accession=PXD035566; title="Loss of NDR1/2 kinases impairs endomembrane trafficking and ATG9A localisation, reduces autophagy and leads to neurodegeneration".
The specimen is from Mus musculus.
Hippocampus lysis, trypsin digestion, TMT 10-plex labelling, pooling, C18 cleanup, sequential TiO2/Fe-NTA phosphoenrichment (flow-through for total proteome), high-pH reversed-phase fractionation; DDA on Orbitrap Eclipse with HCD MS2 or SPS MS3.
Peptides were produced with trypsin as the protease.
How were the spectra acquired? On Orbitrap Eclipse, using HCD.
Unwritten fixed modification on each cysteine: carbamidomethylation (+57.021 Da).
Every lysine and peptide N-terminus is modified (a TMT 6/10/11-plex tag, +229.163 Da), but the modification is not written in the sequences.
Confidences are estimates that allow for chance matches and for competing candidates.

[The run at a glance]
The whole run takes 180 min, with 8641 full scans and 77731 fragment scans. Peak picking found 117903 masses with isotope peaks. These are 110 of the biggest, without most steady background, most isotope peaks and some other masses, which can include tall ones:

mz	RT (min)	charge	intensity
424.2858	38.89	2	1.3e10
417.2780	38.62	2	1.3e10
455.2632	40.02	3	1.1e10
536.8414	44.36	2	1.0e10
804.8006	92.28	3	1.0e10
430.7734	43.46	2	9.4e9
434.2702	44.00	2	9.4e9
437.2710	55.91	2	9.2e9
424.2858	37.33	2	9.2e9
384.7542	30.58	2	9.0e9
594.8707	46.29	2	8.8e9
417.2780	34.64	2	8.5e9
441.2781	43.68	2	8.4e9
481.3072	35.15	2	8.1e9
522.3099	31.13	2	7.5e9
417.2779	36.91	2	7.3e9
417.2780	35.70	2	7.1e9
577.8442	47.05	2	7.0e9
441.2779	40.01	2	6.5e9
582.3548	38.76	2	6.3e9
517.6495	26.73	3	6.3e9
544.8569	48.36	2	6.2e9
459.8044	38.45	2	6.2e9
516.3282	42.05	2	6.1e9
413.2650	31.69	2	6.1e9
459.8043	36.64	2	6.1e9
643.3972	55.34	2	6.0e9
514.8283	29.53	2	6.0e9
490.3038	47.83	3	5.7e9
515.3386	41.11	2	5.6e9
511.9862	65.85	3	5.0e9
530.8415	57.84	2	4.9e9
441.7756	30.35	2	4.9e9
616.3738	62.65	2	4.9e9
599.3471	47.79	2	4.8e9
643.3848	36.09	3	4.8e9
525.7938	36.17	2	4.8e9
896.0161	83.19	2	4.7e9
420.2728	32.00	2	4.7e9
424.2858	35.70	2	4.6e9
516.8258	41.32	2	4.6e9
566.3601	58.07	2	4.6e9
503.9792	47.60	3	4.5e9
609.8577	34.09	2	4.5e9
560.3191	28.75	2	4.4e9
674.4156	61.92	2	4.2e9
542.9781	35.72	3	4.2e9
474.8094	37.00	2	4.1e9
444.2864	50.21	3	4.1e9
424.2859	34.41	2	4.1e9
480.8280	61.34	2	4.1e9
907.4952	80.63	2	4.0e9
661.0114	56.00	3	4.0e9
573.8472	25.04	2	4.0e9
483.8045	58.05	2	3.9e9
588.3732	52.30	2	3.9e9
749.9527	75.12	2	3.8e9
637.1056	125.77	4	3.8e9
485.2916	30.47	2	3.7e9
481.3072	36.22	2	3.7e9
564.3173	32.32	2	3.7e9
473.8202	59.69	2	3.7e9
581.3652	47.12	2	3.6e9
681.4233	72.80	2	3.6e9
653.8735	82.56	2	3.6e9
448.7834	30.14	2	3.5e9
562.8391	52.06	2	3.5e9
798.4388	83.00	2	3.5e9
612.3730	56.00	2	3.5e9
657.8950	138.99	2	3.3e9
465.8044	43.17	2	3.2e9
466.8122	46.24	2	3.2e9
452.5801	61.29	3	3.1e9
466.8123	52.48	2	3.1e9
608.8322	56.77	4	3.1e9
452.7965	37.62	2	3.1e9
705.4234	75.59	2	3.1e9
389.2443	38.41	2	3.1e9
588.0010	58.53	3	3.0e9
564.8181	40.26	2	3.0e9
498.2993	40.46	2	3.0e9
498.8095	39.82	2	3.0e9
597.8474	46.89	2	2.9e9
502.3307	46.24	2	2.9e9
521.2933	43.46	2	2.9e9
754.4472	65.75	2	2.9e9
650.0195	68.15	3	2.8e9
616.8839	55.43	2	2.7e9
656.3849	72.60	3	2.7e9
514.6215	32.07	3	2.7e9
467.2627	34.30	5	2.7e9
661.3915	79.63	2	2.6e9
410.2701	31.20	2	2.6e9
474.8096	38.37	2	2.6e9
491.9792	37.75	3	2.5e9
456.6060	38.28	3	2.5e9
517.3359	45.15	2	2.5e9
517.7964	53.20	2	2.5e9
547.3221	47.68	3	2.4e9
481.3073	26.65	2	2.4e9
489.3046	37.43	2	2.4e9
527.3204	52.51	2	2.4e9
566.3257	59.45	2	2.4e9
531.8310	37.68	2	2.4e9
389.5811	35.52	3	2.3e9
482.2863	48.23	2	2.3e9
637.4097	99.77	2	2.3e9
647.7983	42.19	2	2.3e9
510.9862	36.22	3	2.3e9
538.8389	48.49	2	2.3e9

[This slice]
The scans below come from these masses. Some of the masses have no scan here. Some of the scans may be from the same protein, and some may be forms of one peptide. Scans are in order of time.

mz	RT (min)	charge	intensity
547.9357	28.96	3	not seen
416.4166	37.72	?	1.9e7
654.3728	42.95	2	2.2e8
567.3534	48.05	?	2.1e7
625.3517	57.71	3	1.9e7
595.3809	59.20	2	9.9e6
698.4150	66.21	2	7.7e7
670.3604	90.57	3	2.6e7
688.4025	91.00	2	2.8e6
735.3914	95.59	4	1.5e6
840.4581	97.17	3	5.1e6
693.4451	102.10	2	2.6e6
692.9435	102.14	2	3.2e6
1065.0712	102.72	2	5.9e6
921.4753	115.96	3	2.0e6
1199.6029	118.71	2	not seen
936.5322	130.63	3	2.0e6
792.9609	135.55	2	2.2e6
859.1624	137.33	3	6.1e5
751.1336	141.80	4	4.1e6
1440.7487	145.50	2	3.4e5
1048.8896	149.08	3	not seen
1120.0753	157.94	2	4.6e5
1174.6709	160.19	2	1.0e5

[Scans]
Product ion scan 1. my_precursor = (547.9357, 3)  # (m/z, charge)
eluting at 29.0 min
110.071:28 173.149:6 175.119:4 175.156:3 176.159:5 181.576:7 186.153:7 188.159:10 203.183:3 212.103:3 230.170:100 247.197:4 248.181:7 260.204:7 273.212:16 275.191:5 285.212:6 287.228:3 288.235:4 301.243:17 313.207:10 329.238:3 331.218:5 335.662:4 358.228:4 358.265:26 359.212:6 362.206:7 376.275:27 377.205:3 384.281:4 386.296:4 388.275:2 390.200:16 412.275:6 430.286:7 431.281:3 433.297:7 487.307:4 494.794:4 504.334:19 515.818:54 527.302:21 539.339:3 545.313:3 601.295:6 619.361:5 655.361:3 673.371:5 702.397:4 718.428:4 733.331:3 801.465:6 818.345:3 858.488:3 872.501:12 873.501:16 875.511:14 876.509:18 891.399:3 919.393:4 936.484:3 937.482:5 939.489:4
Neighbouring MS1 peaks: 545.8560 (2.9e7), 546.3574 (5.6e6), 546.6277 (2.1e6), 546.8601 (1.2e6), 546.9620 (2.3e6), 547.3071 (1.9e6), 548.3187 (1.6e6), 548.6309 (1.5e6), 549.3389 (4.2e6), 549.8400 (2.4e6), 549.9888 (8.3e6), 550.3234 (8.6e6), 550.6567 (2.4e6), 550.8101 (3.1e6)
Putative peptide: no confident match

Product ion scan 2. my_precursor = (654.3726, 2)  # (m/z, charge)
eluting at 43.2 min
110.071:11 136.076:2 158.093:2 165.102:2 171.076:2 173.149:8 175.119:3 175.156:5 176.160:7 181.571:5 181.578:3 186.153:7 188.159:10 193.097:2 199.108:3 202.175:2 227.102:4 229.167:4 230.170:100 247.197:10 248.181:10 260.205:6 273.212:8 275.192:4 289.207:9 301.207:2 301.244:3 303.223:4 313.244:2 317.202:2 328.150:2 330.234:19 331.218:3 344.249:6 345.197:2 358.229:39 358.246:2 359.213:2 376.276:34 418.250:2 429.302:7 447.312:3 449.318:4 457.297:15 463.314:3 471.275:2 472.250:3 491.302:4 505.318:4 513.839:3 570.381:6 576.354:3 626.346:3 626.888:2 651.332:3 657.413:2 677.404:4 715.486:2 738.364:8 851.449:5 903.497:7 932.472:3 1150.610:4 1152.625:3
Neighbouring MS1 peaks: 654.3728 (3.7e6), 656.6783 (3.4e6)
Putative peptide: QVISCDK (confidence 99%)
Fragment matches: 230.170 is whole tag, 358.229 is b1, 376.276 is y1, 330.234 is a1, 457.297 is b2, 738.364 is y4, 429.302 is a2, 570.381 is b3, 851.449 is y5, 491.302 is y2, 932.472 is b6, 651.332 is y3, 657.413 is b4

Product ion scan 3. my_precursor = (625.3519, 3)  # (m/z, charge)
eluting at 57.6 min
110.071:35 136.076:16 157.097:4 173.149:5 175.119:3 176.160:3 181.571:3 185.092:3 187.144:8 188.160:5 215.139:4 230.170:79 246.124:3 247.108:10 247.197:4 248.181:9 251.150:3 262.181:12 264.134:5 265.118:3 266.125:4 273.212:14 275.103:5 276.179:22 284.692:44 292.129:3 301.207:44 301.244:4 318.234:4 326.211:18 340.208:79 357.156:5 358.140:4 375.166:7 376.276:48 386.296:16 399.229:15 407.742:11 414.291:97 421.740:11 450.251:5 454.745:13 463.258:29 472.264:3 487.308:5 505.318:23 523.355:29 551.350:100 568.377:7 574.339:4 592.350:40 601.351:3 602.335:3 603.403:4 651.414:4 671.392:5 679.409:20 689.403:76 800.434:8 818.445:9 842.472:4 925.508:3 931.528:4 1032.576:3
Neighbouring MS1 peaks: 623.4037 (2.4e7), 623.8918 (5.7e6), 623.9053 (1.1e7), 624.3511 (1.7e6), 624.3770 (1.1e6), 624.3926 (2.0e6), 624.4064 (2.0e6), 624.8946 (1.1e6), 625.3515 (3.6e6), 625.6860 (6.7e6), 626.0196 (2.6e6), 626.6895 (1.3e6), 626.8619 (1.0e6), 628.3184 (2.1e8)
Putative peptide: ALHQYTLEPSEK (confidence 99%)
Fragment matches: 551.350 is b3, 414.291 is b2, 230.170 is whole tag, 340.208 is b4 2+, 689.403 is y4, 376.276 is y1, 301.207 is b1, 592.350 is y3, 110.071 is immonium H, 523.355 is a3, 463.258 is b6-H2O 2+, 505.318 is y2, 276.179 is b3 2+, 679.409 is b4, 386.296 is a2, 136.076 is immonium Y, 273.212 is a1, 421.740 is b5 2+, 247.108 is internal YT-H2O, 818.445 is y5, 187.144 is internal TL-CO, 800.434 is y5-H2O, 487.308 is y2-H2O, 671.392 is y4-H2O, 264.134 is internal QY-CO, 842.472 is b5, 651.414 is a4, 215.139 is internal TL, 574.339 is y3-H2O, 266.125 is internal HQ, 157.097 is internal PS-CO, 931.528 is y6, 472.264 is b6 2+, 925.508 is b6-H2O, 265.118 is internal YT, 185.092 is internal PS, 292.129 is internal QY, 1032.576 is y7, 251.150 is internal LH

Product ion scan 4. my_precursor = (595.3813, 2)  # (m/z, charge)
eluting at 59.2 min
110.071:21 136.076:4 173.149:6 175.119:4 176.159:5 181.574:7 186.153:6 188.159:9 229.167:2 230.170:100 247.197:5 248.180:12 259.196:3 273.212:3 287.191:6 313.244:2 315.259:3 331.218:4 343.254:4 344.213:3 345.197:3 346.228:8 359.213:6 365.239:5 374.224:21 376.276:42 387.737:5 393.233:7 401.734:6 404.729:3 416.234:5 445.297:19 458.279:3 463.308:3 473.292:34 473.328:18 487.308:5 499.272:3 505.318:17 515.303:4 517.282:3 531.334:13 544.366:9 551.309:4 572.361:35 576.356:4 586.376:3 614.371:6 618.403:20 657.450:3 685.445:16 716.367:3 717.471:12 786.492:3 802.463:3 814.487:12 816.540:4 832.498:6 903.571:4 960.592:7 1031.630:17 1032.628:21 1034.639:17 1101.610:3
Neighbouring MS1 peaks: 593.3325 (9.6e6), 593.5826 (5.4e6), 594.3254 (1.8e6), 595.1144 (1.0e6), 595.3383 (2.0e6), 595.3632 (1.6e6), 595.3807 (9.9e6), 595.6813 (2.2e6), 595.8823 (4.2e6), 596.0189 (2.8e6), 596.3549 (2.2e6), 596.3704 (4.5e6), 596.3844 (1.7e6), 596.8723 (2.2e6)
Putative peptide: GSVVLEK (confidence 99%)
Fragment matches: 230.170 is whole tag, 376.276 is y1, 572.361 is b4, 473.292 is b3, 374.224 is b2, 618.403 is y3, 445.297 is a3, 505.318 is y2, 685.445 is b5, 814.487 is b6, 717.471 is y4, 544.366 is a4, 346.228 is a2, 287.191 is b1, 487.308 is y2-H2O, 816.540 is y5, 903.571 is y6, 786.492 is a6, 259.196 is a1, 586.376 is precursor-H2O 2+, 657.450 is a5

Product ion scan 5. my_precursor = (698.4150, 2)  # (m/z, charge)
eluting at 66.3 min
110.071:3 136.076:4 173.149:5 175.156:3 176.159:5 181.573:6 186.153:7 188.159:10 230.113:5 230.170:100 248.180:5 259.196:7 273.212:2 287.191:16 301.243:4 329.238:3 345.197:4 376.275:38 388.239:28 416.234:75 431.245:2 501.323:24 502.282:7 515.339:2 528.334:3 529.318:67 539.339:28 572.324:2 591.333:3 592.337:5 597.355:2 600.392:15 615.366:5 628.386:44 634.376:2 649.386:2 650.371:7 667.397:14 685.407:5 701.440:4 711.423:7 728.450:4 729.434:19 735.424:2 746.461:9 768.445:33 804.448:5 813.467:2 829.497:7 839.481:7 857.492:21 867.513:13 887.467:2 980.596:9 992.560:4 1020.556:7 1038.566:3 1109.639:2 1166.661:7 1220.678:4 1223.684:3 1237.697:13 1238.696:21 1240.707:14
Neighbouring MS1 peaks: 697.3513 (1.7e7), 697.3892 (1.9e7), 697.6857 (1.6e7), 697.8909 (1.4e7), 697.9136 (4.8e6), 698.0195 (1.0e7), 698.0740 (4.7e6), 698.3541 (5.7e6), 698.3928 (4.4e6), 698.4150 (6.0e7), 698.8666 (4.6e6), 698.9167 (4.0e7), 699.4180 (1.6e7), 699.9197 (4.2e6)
Putative peptide: GELVTQYK (confidence 99%)
Fragment matches: 230.170 is whole tag, 416.234 is b2, 529.318 is b3, 628.386 is b4, 376.275 is y1, 768.445 is y4, 539.339 is y2, 388.239 is a2, 501.323 is a3, 857.492 is b6, 729.434 is b5, 287.191 is b1, 600.392 is a4, 667.397 is y3, 867.513 is y5, 980.596 is y6, 711.423 is b5-H2O, 839.481 is b6-H2O, 259.196 is a1, 650.371 is y3-NH3, 829.497 is a6, 1020.556 is b7, 230.113 is internal TQ, 136.076 is immonium Y, 701.440 is a5, 992.560 is a7, 1109.639 is y7, 649.386 is y3-H2O

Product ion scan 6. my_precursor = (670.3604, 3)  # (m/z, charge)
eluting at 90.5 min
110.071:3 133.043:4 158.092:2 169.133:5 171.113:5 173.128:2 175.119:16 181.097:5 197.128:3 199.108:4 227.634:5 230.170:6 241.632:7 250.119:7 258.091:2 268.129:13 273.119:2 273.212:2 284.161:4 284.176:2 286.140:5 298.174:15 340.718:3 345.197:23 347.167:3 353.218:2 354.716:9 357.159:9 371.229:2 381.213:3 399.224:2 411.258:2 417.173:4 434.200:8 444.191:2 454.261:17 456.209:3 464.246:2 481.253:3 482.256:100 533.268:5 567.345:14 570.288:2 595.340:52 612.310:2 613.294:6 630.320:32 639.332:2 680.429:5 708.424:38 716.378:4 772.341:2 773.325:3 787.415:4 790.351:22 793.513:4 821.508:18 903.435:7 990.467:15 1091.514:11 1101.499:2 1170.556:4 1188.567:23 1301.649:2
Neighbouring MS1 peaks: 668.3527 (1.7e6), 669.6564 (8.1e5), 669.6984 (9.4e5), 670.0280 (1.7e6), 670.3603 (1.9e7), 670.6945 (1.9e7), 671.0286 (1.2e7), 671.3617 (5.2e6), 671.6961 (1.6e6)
Putative peptide: DHILLPTSICPVSGDR (confidence 99%)
Fragment matches: 482.256 is b2, 595.340 is b3, 708.424 is b4, 630.320 is y6, 1188.567 is y11, 345.197 is b1, 790.351 is y7, 821.508 is b5, 454.261 is a2, 175.119 is y1, 990.467 is y9, 298.174 is b3 2+, 567.345 is a3, 268.129 is internal PTS-H2O, 1091.514 is y10, 354.716 is b4 2+, 357.159 is internal CPV, 434.200 is y4, 903.435 is y8, 241.632 is b2 2+, 230.170 is whole tag, 613.294 is y6-NH3, 169.133 is internal PV-CO, 171.113 is internal PT-CO, 181.097 is internal PT-H2O, 533.268 is y5, 680.429 is a4, 286.140 is internal PTS, 417.173 is y4-NH3, 133.043 is immonium C(cam), 1170.556 is y11-H2O, 284.161 is internal PVS, 793.513 is a5, 199.108 is internal PT, 773.325 is y7-NH3, 110.071 is immonium H, 197.128 is internal PV, 456.209 is internal PVSGD, 347.167 is y3, 411.258 is b5 2+, 158.092 is y1-NH3, 772.341 is y7-H2O, 273.119 is y2-NH3, 612.310 is y6-H2O, 1301.649 is y12, 258.091 is internal CP, 399.224 is internal LPTS, 444.191 is internal CPVS, 464.246 is b2-H2O

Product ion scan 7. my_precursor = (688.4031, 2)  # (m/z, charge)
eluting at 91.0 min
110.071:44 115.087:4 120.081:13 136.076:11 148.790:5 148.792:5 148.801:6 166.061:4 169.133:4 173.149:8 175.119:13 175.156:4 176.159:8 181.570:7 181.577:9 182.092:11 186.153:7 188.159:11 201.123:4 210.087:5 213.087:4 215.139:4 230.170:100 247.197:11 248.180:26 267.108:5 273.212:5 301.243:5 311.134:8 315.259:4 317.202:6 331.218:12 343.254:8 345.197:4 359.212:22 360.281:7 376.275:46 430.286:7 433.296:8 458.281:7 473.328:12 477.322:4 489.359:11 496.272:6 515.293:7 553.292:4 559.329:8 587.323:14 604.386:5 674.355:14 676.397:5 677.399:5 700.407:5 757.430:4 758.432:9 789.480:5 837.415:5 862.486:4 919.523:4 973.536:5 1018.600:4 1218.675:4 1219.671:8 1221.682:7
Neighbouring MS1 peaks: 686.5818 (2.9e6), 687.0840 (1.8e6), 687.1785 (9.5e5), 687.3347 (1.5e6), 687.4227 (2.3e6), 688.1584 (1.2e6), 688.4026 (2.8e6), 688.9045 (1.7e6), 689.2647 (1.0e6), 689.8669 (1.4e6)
Putative peptide: EVELGWGK (confidence 99%)
Fragment matches: 230.170 is whole tag, 376.275 is y1, 359.212 is b1, 587.323 is b3, 331.218 is a1, 433.296 is y2, 559.329 is a3, 458.281 is b2, 430.286 is a2, 789.480 is y5, 700.407 is b4, 676.397 is y4, 757.430 is b5

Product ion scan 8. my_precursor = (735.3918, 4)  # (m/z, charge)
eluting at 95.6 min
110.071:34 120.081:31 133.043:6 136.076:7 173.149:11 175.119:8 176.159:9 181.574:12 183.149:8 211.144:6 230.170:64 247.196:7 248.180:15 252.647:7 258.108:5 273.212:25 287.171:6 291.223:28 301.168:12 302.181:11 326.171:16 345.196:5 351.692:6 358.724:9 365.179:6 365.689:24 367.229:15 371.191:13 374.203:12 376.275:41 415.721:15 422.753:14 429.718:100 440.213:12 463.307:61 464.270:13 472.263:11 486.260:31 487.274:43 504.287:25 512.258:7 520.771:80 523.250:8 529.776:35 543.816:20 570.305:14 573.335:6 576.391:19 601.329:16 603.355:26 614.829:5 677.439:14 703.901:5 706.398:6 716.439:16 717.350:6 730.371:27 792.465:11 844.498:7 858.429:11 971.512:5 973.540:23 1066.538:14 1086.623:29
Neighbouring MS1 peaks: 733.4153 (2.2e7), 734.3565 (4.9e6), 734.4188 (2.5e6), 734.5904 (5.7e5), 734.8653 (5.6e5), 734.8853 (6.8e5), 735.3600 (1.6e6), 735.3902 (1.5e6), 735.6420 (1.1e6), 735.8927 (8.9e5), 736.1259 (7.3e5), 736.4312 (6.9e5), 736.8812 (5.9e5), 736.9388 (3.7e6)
Putative peptide: HHVIQELPLDNTFVGGCDTLSK (confidence 99%)
Fragment matches: 230.170 is whole tag, 463.307 is y2, 487.274 is b6 2+, 376.275 is y1, 110.071 is immonium H, 120.081 is immonium F, 1086.623 is b7, 603.355 is b3, 504.287 is b2, 973.540 is b6, 543.816 is b7 2+, 576.391 is y3, 716.439 is b4, 326.171 is internal PLD, 367.229 is b1, 677.439 is y4, 1066.538 is y8, 422.753 is b5 2+, 371.191 is internal IQE, 440.213 is internal PLDN, 792.465 is y5, 302.181 is b3 2+, 358.724 is b4 2+, 252.647 is b2 2+, 844.498 is b5, 133.043 is immonium C(cam), 706.398 is b10 2+

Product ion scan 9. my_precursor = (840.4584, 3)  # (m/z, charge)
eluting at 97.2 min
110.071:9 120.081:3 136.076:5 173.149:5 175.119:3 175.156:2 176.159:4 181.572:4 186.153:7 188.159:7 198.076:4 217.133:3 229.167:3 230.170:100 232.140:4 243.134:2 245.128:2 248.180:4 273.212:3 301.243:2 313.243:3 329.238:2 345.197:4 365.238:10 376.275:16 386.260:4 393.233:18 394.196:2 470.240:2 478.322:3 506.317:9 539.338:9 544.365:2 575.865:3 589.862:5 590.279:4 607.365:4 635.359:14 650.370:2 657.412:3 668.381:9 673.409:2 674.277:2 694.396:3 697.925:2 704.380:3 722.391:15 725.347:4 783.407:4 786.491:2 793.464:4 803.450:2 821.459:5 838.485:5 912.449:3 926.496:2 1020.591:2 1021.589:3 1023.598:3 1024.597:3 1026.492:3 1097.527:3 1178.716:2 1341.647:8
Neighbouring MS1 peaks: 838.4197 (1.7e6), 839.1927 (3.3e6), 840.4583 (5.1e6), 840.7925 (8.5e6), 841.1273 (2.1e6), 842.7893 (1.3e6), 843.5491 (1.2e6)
Putative peptide: YLESVKPFANEDEYK (confidence 99%)
Fragment matches: 230.170 is whole tag, 393.233 is b1, 376.275 is y1, 722.391 is b4, 635.359 is b3, 365.238 is a1, 539.338 is y2, 668.381 is y3, 506.317 is b2, 1341.647 is y9, 589.862 is b6 2+, 821.459 is b5, 136.076 is immonium Y, 793.464 is a5, 783.407 is y4, 607.365 is a3, 704.380 is b4-H2O, 120.081 is immonium F, 694.396 is a4, 217.133 is internal PF-CO, 1026.492 is y6, 1097.527 is y7, 478.322 is a2, 912.449 is y5, 544.365 is internal SVK, 245.128 is internal PF, 650.370 is y3-H2O, 926.496 is b12 2+, 803.450 is b5-H2O, 673.409 is internal ESVK, 1178.716 is b6, 243.134 is internal LE, 674.277 is internal PFANED

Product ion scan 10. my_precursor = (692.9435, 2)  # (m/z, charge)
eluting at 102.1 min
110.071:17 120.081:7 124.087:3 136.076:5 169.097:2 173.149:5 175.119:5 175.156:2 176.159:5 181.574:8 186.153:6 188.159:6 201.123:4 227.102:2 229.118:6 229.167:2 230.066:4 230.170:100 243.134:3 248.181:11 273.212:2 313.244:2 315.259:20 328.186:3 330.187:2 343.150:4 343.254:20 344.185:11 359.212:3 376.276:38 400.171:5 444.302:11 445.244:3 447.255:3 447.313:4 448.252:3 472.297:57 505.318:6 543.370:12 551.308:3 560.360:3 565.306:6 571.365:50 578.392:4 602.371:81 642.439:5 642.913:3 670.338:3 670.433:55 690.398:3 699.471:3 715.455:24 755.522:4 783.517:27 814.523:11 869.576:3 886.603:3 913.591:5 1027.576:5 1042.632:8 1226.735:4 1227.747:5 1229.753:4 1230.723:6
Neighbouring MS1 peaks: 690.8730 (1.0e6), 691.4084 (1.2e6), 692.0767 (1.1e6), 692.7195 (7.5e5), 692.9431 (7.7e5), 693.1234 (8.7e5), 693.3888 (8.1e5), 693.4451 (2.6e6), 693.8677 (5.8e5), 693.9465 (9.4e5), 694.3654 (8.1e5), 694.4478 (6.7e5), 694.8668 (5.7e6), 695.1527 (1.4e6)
Putative peptide: IEVVLPEK (confidence 99%)
Fragment matches: 230.170 is whole tag, 602.371 is y3, 472.297 is b2, 670.433 is b4, 571.365 is b3, 376.276 is y1, 783.517 is b5, 715.455 is y4, 343.254 is b1, 315.259 is a1, 543.370 is a3, 814.523 is y5, 444.302 is a2, 1042.632 is y7, 229.118 is internal EV, 505.318 is y2, 913.591 is y6, 642.439 is a4, 755.522 is a5, 201.123 is internal EV-CO, 328.186 is internal EVV, 227.102 is internal PE

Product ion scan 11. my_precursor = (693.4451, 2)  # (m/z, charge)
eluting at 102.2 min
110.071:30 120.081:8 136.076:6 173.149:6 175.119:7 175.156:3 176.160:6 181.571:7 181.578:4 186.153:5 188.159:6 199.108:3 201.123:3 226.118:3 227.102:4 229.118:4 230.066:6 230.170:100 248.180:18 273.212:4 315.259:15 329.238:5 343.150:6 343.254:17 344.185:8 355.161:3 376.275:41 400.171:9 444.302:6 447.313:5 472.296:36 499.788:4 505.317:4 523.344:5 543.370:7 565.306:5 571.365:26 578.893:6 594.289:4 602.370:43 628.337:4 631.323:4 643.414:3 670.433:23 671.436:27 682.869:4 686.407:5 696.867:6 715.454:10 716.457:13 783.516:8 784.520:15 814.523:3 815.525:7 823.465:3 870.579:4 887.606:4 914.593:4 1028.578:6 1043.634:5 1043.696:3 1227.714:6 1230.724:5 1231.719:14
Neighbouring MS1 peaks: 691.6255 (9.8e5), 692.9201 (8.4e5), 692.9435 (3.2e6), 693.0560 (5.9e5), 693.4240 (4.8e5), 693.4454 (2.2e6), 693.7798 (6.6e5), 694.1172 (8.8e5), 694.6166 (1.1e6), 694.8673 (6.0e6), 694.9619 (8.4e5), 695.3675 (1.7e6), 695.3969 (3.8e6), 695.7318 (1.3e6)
Putative peptide: IEVVLPEK with an M+1 precursor (confidence 99%)
Fragment matches: 230.170 is whole tag, 602.370 is y3, 376.275 is y1, 472.296 is b2, 671.436 is b4 isotope, 571.365 is b3, 670.433 is b4, 343.254 is b1, 315.259 is a1, 784.520 is b5 isotope, 716.457 is y4 isotope, 715.454 is y4, 783.516 is b5, 815.525 is y5 isotope, 543.370 is a3, 444.302 is a2, 505.317 is y2, 814.523 is y5

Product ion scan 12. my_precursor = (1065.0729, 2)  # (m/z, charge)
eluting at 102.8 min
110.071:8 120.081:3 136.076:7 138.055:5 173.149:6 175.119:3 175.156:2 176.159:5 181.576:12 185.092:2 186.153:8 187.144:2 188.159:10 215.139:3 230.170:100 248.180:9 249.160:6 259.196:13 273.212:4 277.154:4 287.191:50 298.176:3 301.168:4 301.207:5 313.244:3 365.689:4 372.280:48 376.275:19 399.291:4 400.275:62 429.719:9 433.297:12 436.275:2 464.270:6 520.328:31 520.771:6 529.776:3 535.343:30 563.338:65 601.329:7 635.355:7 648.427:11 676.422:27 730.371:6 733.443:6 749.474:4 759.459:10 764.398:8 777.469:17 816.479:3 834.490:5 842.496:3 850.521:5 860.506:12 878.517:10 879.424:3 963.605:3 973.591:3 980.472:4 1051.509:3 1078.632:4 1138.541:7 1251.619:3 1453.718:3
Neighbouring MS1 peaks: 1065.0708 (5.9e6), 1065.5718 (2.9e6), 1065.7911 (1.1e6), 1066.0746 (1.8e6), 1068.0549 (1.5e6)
Putative peptide: GLYLTTISATDEDSGK (confidence 99%)
Fragment matches: 230.170 is whole tag, 563.338 is b3, 400.275 is b2, 287.191 is b1, 372.280 is a2, 520.328 is y3, 535.343 is a3, 676.422 is b4, 376.275 is y1, 777.469 is b5, 259.196 is a1, 433.297 is y2, 860.506 is b6-H2O, 648.427 is a4, 759.459 is b5-H2O, 878.517 is b6, 764.398 is y5, 136.076 is immonium Y, 1138.541 is y9, 635.355 is y4, 249.160 is internal LY-CO, 850.521 is a6, 749.474 is a5, 1078.632 is b8, 277.154 is internal LY, 980.472 is y7, 1051.509 is y8, 973.591 is b7-H2O, 215.139 is internal LT, 879.424 is y6, 1453.718 is y12, 1251.619 is y10, 187.144 is internal LT-CO

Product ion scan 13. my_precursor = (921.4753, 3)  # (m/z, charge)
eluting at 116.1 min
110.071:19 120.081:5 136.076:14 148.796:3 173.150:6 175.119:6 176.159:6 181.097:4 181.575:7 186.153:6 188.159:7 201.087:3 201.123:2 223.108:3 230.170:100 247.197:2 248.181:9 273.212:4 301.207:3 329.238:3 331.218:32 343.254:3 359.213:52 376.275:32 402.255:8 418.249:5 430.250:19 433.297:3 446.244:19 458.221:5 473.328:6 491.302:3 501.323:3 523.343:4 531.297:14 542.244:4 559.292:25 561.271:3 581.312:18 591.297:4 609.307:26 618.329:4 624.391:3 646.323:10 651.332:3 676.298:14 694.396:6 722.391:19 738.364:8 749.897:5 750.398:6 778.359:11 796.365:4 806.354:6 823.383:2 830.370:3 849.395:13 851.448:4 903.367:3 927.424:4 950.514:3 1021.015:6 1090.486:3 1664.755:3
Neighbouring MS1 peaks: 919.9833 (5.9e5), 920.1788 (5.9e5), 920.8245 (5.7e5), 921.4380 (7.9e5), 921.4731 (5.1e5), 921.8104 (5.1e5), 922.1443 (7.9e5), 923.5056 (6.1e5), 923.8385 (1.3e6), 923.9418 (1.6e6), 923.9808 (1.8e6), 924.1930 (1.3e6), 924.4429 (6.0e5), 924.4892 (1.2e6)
Putative peptide: ESYIPTVEDTYRQVISCDK with an M+1 precursor (confidence 99%)
Fragment matches: 230.170 is whole tag, 359.213 is b1, 331.218 is a1, 376.275 is y1, 609.307 is b3, 722.391 is b4, 446.244 is b2, 581.312 is a3, 136.076 is immonium Y, 738.364 is y4, 694.396 is a4, 750.398 is y10 2+ isotope, 418.249 is a2, 749.897 is y10 2+, 851.448 is y5, 591.297 is b3-H2O, 542.244 is internal PTVED, 491.302 is y2, 651.332 is y3, 950.514 is y6

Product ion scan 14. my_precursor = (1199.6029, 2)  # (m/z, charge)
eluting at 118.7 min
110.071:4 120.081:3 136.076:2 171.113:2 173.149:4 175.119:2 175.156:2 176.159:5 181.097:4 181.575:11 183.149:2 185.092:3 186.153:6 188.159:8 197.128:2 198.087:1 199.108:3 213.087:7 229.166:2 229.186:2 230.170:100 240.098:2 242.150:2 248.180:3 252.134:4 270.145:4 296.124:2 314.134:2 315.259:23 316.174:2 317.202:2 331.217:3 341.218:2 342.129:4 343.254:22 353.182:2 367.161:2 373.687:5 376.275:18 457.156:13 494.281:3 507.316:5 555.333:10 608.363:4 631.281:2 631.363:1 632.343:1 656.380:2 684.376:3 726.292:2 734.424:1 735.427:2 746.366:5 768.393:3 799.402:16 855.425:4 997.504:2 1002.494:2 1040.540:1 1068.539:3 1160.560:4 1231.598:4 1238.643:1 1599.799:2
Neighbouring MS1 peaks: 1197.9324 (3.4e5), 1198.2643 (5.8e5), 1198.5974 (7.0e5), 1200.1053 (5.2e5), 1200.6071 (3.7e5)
Putative peptide: LPDEDPTAVAGTFSCTMK (confidence 99%)
Fragment matches: 230.170 is whole tag, 315.259 is a1, 343.254 is b1, 376.275 is y1, 799.402 is b5, 457.156 is internal PDED, 555.333 is b3, 507.316 is y2, 855.425 is y5, 1160.560 is y8, 1231.598 is y9, 342.129 is internal PDE, 252.134 is internal PTA-H2O, 270.145 is internal PTA, 608.363 is y3, 120.081 is immonium F, 684.376 is b4, 1068.539 is b8, 768.393 is y4, 1002.494 is y6, 242.150 is internal AVA, 656.380 is a4, 314.134 is internal DPT, 1599.799 is y13, 997.504 is b7, 296.124 is internal DPT-H2O, 1238.643 is b10, 1040.540 is a8

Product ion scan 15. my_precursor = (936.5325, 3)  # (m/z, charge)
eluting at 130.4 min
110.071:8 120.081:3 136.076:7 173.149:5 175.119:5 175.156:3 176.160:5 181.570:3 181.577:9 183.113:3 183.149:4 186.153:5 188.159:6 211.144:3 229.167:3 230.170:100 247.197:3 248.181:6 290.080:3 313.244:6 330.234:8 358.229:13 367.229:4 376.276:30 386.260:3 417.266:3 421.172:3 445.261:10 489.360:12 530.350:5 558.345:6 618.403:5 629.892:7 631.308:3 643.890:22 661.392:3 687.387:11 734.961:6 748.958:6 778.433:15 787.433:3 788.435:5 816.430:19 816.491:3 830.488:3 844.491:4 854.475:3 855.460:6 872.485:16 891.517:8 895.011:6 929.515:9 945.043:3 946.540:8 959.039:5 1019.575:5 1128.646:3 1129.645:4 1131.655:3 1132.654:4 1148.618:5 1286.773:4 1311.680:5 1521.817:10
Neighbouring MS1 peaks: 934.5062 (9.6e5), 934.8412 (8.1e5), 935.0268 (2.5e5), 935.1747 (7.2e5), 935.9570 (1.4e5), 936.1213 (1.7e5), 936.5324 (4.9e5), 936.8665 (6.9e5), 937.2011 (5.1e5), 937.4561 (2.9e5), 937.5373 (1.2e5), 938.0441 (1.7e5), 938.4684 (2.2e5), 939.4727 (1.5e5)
Putative peptide: QSLEELKPIYEQICEIK (confidence 99%)
Fragment matches: 230.170 is whole tag, 376.276 is y1, 643.890 is b7 2+, 816.430 is b5, 778.433 is y4, 358.229 is b1, 489.360 is y2, 687.387 is b4, 1521.817 is y10, 445.261 is b2, 929.515 is b6, 330.234 is a1, 891.517 is y5, 136.076 is immonium Y, 558.345 is b3, 895.011 is b11 2+, 748.958 is b9 2+, 1311.680 is y8, 618.403 is y3, 788.435 is a5, 959.039 is b12 2+, 1148.618 is y7, 1019.575 is y6, 530.350 is a3, 183.149 is internal PI-CO, 1286.773 is b7, 631.308 is internal PIYEQ, 211.144 is internal PI, 290.080 is internal CE, 417.266 is a2, 830.488 is b10 2+, 421.172 is internal YEQ

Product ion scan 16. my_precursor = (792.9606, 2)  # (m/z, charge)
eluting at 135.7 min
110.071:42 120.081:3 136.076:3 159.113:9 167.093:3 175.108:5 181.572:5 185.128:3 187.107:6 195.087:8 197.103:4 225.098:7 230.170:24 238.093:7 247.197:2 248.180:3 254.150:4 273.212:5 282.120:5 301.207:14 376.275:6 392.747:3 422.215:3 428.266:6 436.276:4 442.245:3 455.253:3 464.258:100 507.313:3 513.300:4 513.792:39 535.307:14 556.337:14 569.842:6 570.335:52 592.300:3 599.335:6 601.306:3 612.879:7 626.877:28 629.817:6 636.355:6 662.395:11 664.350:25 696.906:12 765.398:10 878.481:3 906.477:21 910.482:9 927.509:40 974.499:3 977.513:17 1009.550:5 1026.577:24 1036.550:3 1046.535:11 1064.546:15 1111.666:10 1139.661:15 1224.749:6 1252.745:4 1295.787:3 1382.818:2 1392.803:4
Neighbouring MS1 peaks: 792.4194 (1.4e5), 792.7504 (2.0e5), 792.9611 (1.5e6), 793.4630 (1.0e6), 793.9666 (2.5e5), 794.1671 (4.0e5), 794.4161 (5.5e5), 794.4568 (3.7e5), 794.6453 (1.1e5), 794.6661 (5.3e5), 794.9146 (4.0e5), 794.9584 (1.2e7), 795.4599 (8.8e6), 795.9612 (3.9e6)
Putative peptide: ERTPVDVILASVG (confidence 99%)
Fragment matches: 464.258 is b6 2+, 570.335 is b8 2+, 927.509 is b6, 513.792 is b7 2+, 626.877 is b9 2+, 230.170 is whole tag, 1026.577 is b7, 1139.661 is b8, 696.906 is b11-H2O 2+, 662.395 is b10 2+, 1111.666 is a8, 159.113 is internal SV-CO, 910.482 is b6-NH3, 1224.749 is a9, 599.335 is b3-NH3, 187.107 is internal SV, 1009.550 is b7-NH3, 175.108 is y2, 1392.803 is b11-H2O, 1252.745 is b9, 455.253 is b6-H2O 2+, 185.128 is internal LA

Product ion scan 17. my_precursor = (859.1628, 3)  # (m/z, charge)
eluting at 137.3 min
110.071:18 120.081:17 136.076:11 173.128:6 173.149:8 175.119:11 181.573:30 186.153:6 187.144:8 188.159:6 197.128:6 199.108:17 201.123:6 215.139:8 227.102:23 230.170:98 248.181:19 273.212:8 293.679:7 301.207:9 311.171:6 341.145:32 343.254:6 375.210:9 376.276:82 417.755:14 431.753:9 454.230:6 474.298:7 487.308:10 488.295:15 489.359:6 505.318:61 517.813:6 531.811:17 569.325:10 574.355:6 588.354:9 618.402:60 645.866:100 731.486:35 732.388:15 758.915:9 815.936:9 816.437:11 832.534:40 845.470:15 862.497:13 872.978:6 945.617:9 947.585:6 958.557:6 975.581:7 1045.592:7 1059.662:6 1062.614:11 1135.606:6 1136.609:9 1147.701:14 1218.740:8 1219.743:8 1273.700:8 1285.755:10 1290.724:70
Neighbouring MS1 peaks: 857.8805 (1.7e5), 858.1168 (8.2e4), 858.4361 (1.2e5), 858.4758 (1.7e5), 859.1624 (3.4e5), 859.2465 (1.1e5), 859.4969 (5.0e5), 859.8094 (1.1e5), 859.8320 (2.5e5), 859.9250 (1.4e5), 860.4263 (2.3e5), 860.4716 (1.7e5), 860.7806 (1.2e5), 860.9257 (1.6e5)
Putative peptide: AREYLISLDPENLTLLEK (confidence 99%)
Fragment matches: 645.866 is b9 2+, 230.170 is whole tag, 376.276 is y1, 1290.724 is b9, 505.318 is y2, 618.402 is y3, 832.534 is y5, 731.486 is y4, 341.145 is internal PEN, 227.102 is internal PE, 531.811 is b7 2+, 199.108 is internal PE-CO, 488.295 is b6 2+, 845.470 is b5-NH3, 732.388 is b4-NH3, 862.497 is b5, 136.076 is immonium Y, 816.437 is b12 2+ isotope, 1062.614 is b7, 569.325 is b3-NH3, 1285.755 is y9, 487.308 is y2-H2O, 588.354 is b8 2+, 431.753 is b5 2+, 945.617 is y6, 375.210 is b4 2+, 758.915 is b11 2+, 301.207 is b1, 815.936 is b12 2+, 273.212 is a1, 187.144 is internal LT-CO, 1273.700 is b9-NH3, 215.139 is internal LT, 975.581 is b6, 1045.592 is b7-NH3, 293.679 is b3 2+, 197.128 is internal LT-H2O, 173.128 is internal IS-CO, 454.230 is internal PENL, 947.585 is a6, 958.557 is b6-NH3, 201.123 is internal IS, 1059.662 is y7

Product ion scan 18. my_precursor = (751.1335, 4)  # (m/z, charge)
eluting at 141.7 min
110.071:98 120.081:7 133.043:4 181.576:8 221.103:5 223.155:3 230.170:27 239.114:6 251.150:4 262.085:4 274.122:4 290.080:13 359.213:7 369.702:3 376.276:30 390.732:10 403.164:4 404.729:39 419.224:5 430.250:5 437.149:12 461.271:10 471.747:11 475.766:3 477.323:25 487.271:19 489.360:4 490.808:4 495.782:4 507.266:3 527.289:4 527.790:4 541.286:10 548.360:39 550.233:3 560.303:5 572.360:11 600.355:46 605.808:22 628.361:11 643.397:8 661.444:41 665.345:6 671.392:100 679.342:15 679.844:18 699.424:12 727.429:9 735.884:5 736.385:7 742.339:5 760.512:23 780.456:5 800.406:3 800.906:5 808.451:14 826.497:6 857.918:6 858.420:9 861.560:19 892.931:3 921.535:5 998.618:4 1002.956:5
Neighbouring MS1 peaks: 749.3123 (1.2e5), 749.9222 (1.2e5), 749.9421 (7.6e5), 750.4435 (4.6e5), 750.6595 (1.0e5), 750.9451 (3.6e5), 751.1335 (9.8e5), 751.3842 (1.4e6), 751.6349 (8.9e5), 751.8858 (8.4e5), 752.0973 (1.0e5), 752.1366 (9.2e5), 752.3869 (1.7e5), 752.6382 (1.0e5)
Putative peptide: EAGLAHLCEFIEDCEHTVLATK (confidence 99%)
Fragment matches: 671.392 is b5, 110.071 is immonium H, 600.355 is b4, 661.444 is y4, 548.360 is y3, 404.729 is b6 2+, 376.276 is y1, 230.170 is whole tag, 477.323 is y2, 760.512 is y5, 605.808 is b9 2+, 487.271 is b3, 861.560 is y6, 679.844 is b10 2+ isotope, 679.342 is b10 2+, 808.451 is b6, 290.080 is internal CE, 437.149 is internal CEF, 572.360 is a4, 541.286 is b8 2+, 461.271 is b7 2+, 858.420 is b13 2+ isotope, 643.397 is a5, 359.213 is b1, 120.081 is immonium F, 736.385 is b11 2+ isotope, 239.114 is internal HT, 857.918 is b13 2+, 735.884 is b11 2+, 921.535 is b7, 221.103 is internal HT-H2O, 800.906 is b12 2+ isotope, 780.456 is a6, 430.250 is b2, 133.043 is immonium C(cam), 998.618 is y7, 403.164 is internal LCE, 251.150 is internal HL, 490.808 is y7-H2O 2+, 262.085 is internal CE-CO, 274.122 is internal LC, 223.155 is internal HL-CO, 550.233 is internal LCEF, 800.406 is b12 2+

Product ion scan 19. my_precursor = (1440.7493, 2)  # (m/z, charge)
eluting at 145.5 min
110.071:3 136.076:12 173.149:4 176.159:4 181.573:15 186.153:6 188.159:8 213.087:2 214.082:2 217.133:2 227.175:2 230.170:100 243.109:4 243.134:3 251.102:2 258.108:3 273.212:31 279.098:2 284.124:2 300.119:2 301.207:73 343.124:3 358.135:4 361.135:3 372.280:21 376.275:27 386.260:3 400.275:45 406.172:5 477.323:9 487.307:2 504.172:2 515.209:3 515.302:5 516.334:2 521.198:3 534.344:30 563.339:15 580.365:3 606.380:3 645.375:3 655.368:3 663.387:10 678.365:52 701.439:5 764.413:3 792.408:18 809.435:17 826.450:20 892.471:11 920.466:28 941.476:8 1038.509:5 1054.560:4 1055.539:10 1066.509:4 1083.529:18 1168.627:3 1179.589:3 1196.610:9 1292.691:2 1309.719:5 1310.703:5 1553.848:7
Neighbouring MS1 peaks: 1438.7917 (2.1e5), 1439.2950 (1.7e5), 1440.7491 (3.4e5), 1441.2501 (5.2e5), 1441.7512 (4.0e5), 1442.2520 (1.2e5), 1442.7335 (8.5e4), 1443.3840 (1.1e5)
Putative peptide: AVYDNQYLLETSSLLDYEGTK (confidence 99%)
Fragment matches: 230.170 is whole tag, 301.207 is b1, 678.365 is b4, 400.275 is b2, 273.212 is a1, 534.344 is y3, 920.466 is b6, 376.275 is y1, 372.280 is a2, 826.450 is y5, 1083.529 is b7, 792.408 is b5, 563.339 is b3, 136.076 is immonium Y, 892.471 is a6, 663.387 is y4, 1055.539 is a7, 477.323 is y2, 1196.610 is b8, 941.476 is y6, 406.172 is internal NQY, 1054.560 is y7, 243.109 is internal NQ, 358.135 is internal DNQ, 1066.509 is b7-NH3, 645.375 is y4-H2O, 764.413 is a5, 1179.589 is b8-NH3, 521.198 is internal YDNQ, 243.134 is internal LE, 251.102 is internal YD-CO, 227.175 is internal LL, 279.098 is internal YD, 516.334 is y3-H2O

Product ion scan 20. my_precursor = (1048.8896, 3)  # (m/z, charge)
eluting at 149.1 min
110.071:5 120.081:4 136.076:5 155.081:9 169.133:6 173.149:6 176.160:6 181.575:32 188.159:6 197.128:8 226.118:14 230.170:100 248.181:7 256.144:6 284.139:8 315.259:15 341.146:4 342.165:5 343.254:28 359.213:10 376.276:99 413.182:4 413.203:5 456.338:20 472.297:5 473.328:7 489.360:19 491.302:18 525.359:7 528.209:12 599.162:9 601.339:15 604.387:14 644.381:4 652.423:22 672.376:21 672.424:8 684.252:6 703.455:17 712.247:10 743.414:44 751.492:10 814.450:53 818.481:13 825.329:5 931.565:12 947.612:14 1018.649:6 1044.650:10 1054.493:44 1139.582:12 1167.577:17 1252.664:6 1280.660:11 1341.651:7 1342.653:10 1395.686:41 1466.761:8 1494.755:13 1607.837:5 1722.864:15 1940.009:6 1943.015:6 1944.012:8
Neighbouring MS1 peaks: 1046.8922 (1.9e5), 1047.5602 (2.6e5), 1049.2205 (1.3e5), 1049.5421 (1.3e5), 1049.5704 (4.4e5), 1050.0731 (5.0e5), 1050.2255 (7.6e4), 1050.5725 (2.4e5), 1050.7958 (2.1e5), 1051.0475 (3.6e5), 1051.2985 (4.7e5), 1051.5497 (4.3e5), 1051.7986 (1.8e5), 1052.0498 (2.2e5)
Putative peptide: ELEAAAPWEDPGALASSSDAPVVYLK (confidence 99%)
Fragment matches: 230.170 is whole tag, 376.276 is y1, 814.450 is b6, 743.414 is b5, 652.423 is y3, 672.376 is b4, 489.360 is y2, 601.339 is b3, 947.612 is y6, 226.118 is internal PGA, 528.209 is internal PWED, 1342.653 is b10 isotope, 359.213 is b1, 751.492 is y4, 1341.651 is b10, 1018.649 is y7, 136.076 is immonium Y, 472.297 is b2, 413.182 is internal PWE, 644.381 is a4, 341.146 is internal DPGA

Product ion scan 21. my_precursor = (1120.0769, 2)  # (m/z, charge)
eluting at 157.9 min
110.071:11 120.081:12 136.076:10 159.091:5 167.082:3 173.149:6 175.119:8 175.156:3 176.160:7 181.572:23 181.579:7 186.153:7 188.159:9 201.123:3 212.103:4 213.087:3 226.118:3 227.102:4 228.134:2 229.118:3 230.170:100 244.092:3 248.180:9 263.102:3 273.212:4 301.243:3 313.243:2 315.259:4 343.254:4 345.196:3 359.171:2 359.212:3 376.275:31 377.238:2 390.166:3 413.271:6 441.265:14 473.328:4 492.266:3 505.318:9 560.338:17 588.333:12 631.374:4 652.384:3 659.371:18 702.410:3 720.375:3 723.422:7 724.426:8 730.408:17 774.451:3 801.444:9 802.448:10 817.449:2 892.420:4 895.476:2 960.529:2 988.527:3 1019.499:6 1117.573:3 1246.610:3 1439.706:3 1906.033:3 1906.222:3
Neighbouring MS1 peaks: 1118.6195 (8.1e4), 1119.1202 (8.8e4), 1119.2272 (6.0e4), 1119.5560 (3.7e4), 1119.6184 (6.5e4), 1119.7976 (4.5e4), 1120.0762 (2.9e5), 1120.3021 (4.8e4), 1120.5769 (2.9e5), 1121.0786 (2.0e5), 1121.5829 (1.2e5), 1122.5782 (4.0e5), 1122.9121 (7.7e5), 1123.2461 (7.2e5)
Putative peptide: PNFAAAWEEVGDAFEK (confidence 99%)
Fragment matches: 230.170 is whole tag, 376.275 is y1, 659.371 is b4, 730.408 is b5, 560.338 is a3, 441.265 is b2, 588.333 is b3, 120.081 is immonium F, 801.444 is b6, 505.318 is y2, 723.422 is y4, 413.271 is a2, 159.091 is immonium W, 631.374 is a4, 652.384 is y3, 702.410 is a5, 244.092 is internal GDA, 895.476 is y6

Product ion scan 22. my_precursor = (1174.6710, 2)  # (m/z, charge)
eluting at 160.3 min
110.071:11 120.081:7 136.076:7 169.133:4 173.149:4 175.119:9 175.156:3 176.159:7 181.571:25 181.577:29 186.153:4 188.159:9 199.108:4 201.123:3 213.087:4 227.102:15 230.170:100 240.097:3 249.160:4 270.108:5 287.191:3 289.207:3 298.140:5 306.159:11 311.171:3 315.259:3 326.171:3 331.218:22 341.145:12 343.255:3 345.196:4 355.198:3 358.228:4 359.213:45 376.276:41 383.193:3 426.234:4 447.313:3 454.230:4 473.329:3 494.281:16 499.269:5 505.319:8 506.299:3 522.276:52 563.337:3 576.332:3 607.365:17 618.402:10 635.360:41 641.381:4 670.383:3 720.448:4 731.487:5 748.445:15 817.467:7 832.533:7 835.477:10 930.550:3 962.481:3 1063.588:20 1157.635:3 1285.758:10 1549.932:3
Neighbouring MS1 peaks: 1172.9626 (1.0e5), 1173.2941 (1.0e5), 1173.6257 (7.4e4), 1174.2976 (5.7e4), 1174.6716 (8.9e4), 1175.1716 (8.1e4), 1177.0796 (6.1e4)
Against scan 17, this peptide measures about 227.14 Da lighter. Recurring here: that scan's y1, y2, y3, y4, y5 and y9. Moved by the same mass: that scan's b5 to 635.360 (b3 here), b6 to 748.445 (b4 here), b7 to 835.477 (b5 here), b9 to 1063.588 (b7 here).
Putative peptide: EYLISLDPENLTLLEK (confidence 99%)
Fragment matches: 230.170 is whole tag, 522.276 is b2, 359.213 is b1, 376.276 is y1, 635.360 is b3, 331.218 is a1, 1063.588 is b7, 607.365 is a3, 494.281 is a2, 748.445 is b4, 227.102 is internal PE, 341.145 is internal PEN, 618.402 is y3, 835.477 is b5, 1285.758 is y9, 505.319 is y2, 817.467 is b5-H2O, 136.076 is immonium Y, 832.533 is y5, 731.487 is y4, 199.108 is internal PE-CO, 213.087 is internal DP, 720.448 is a4, 454.230 is internal PENL, 930.550 is b6-H2O, 326.171 is internal LDP, 201.123 is internal IS

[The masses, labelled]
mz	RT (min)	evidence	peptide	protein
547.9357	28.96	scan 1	unknown	-
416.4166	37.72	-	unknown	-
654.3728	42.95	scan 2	QVISCDK	Diras2 (or a close relative)
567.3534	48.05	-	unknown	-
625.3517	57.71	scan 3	ALHQYTLEPSEK	Copg2
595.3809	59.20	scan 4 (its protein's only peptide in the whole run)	GSVVLEK	Dock11 (rests on one peptide)
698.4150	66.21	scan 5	GELVTQYK	Dgkg
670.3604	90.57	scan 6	DHILLPTSICPVSGDR	Dgkg
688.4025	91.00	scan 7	EVELGWGK	Aifm3
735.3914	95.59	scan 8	HHVIQELPLDNTFVGGCDTLSK	Pcdh9
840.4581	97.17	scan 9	YLESVKPFANEDEYK	Crot
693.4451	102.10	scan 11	IEVVLPEK with an M+1 precursor	Aifm3
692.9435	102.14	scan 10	IEVVLPEK	Aifm3
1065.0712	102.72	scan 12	GLYLTTISATDEDSGK	Pcdh9
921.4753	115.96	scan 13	ESYIPTVEDTYRQVISCDK with an M+1 precursor	Diras2
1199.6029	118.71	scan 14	LPDEDPTAVAGTFSCTMK	Copg2
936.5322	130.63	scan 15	QSLEELKPIYEQICEIK	Diras2
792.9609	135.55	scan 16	ERTPVDVILASVG	Copg2
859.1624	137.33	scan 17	AREYLISLDPENLTLLEK	Crot
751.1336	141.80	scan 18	EAGLAHLCEFIEDCEHTVLATK	Copg2
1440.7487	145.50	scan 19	AVYDNQYLLETSSLLDYEGTK	Pcdh9
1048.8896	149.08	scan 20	ELEAAAPWEDPGALASSSDAPVVYLK	Dgkg
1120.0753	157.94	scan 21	PNFAAAWEEVGDAFEK	Copg2
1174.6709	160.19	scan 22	EYLISLDPENLTLLEK	Crot

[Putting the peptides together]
- Scans 2, 13 and 15: 3 peptides of GTP-binding protein Di-Ras2 (Diras2, Q5PR73). These scans cover residues 34-52 and 92-108 of its 199 residues. 1 of the peptides could also come from a close relative.
- Scans 3, 14, 16, 18 and 21: 5 peptides of Coatomer subunit gamma-2 (Copg2, Q9QXK3). These scans cover residues 433-454, 561-572, 709-726, 767-782 and 859-871 of its 871 residues.
- Scans 5, 6 and 20: 3 peptides of Diacylglycerol kinase gamma (Dgkg, Q91WG7). These scans cover residues 134-159, 387-402 and 415-422 of its 788 residues.
- Scans 7, 10 and 11: 2 peptides of Apoptosis-inducing factor 3 (Aifm3, Q3TY86). These scans cover residues 15-22 and 85-92 of its 605 residues.
- Scans 8, 12 and 19: 3 peptides of Protocadherin 9 (Pcdh9, F8VPK8). These scans cover residues 413-433, 485-500 and 961-982 of its 1237 residues.
- Scans 9, 17 and 22: 3 peptides of Peroxisomal carnitine O-octanoyltransferase (Crot, Q9DC50). These scans cover residues 35-49 and 251-268 of its 612 residues.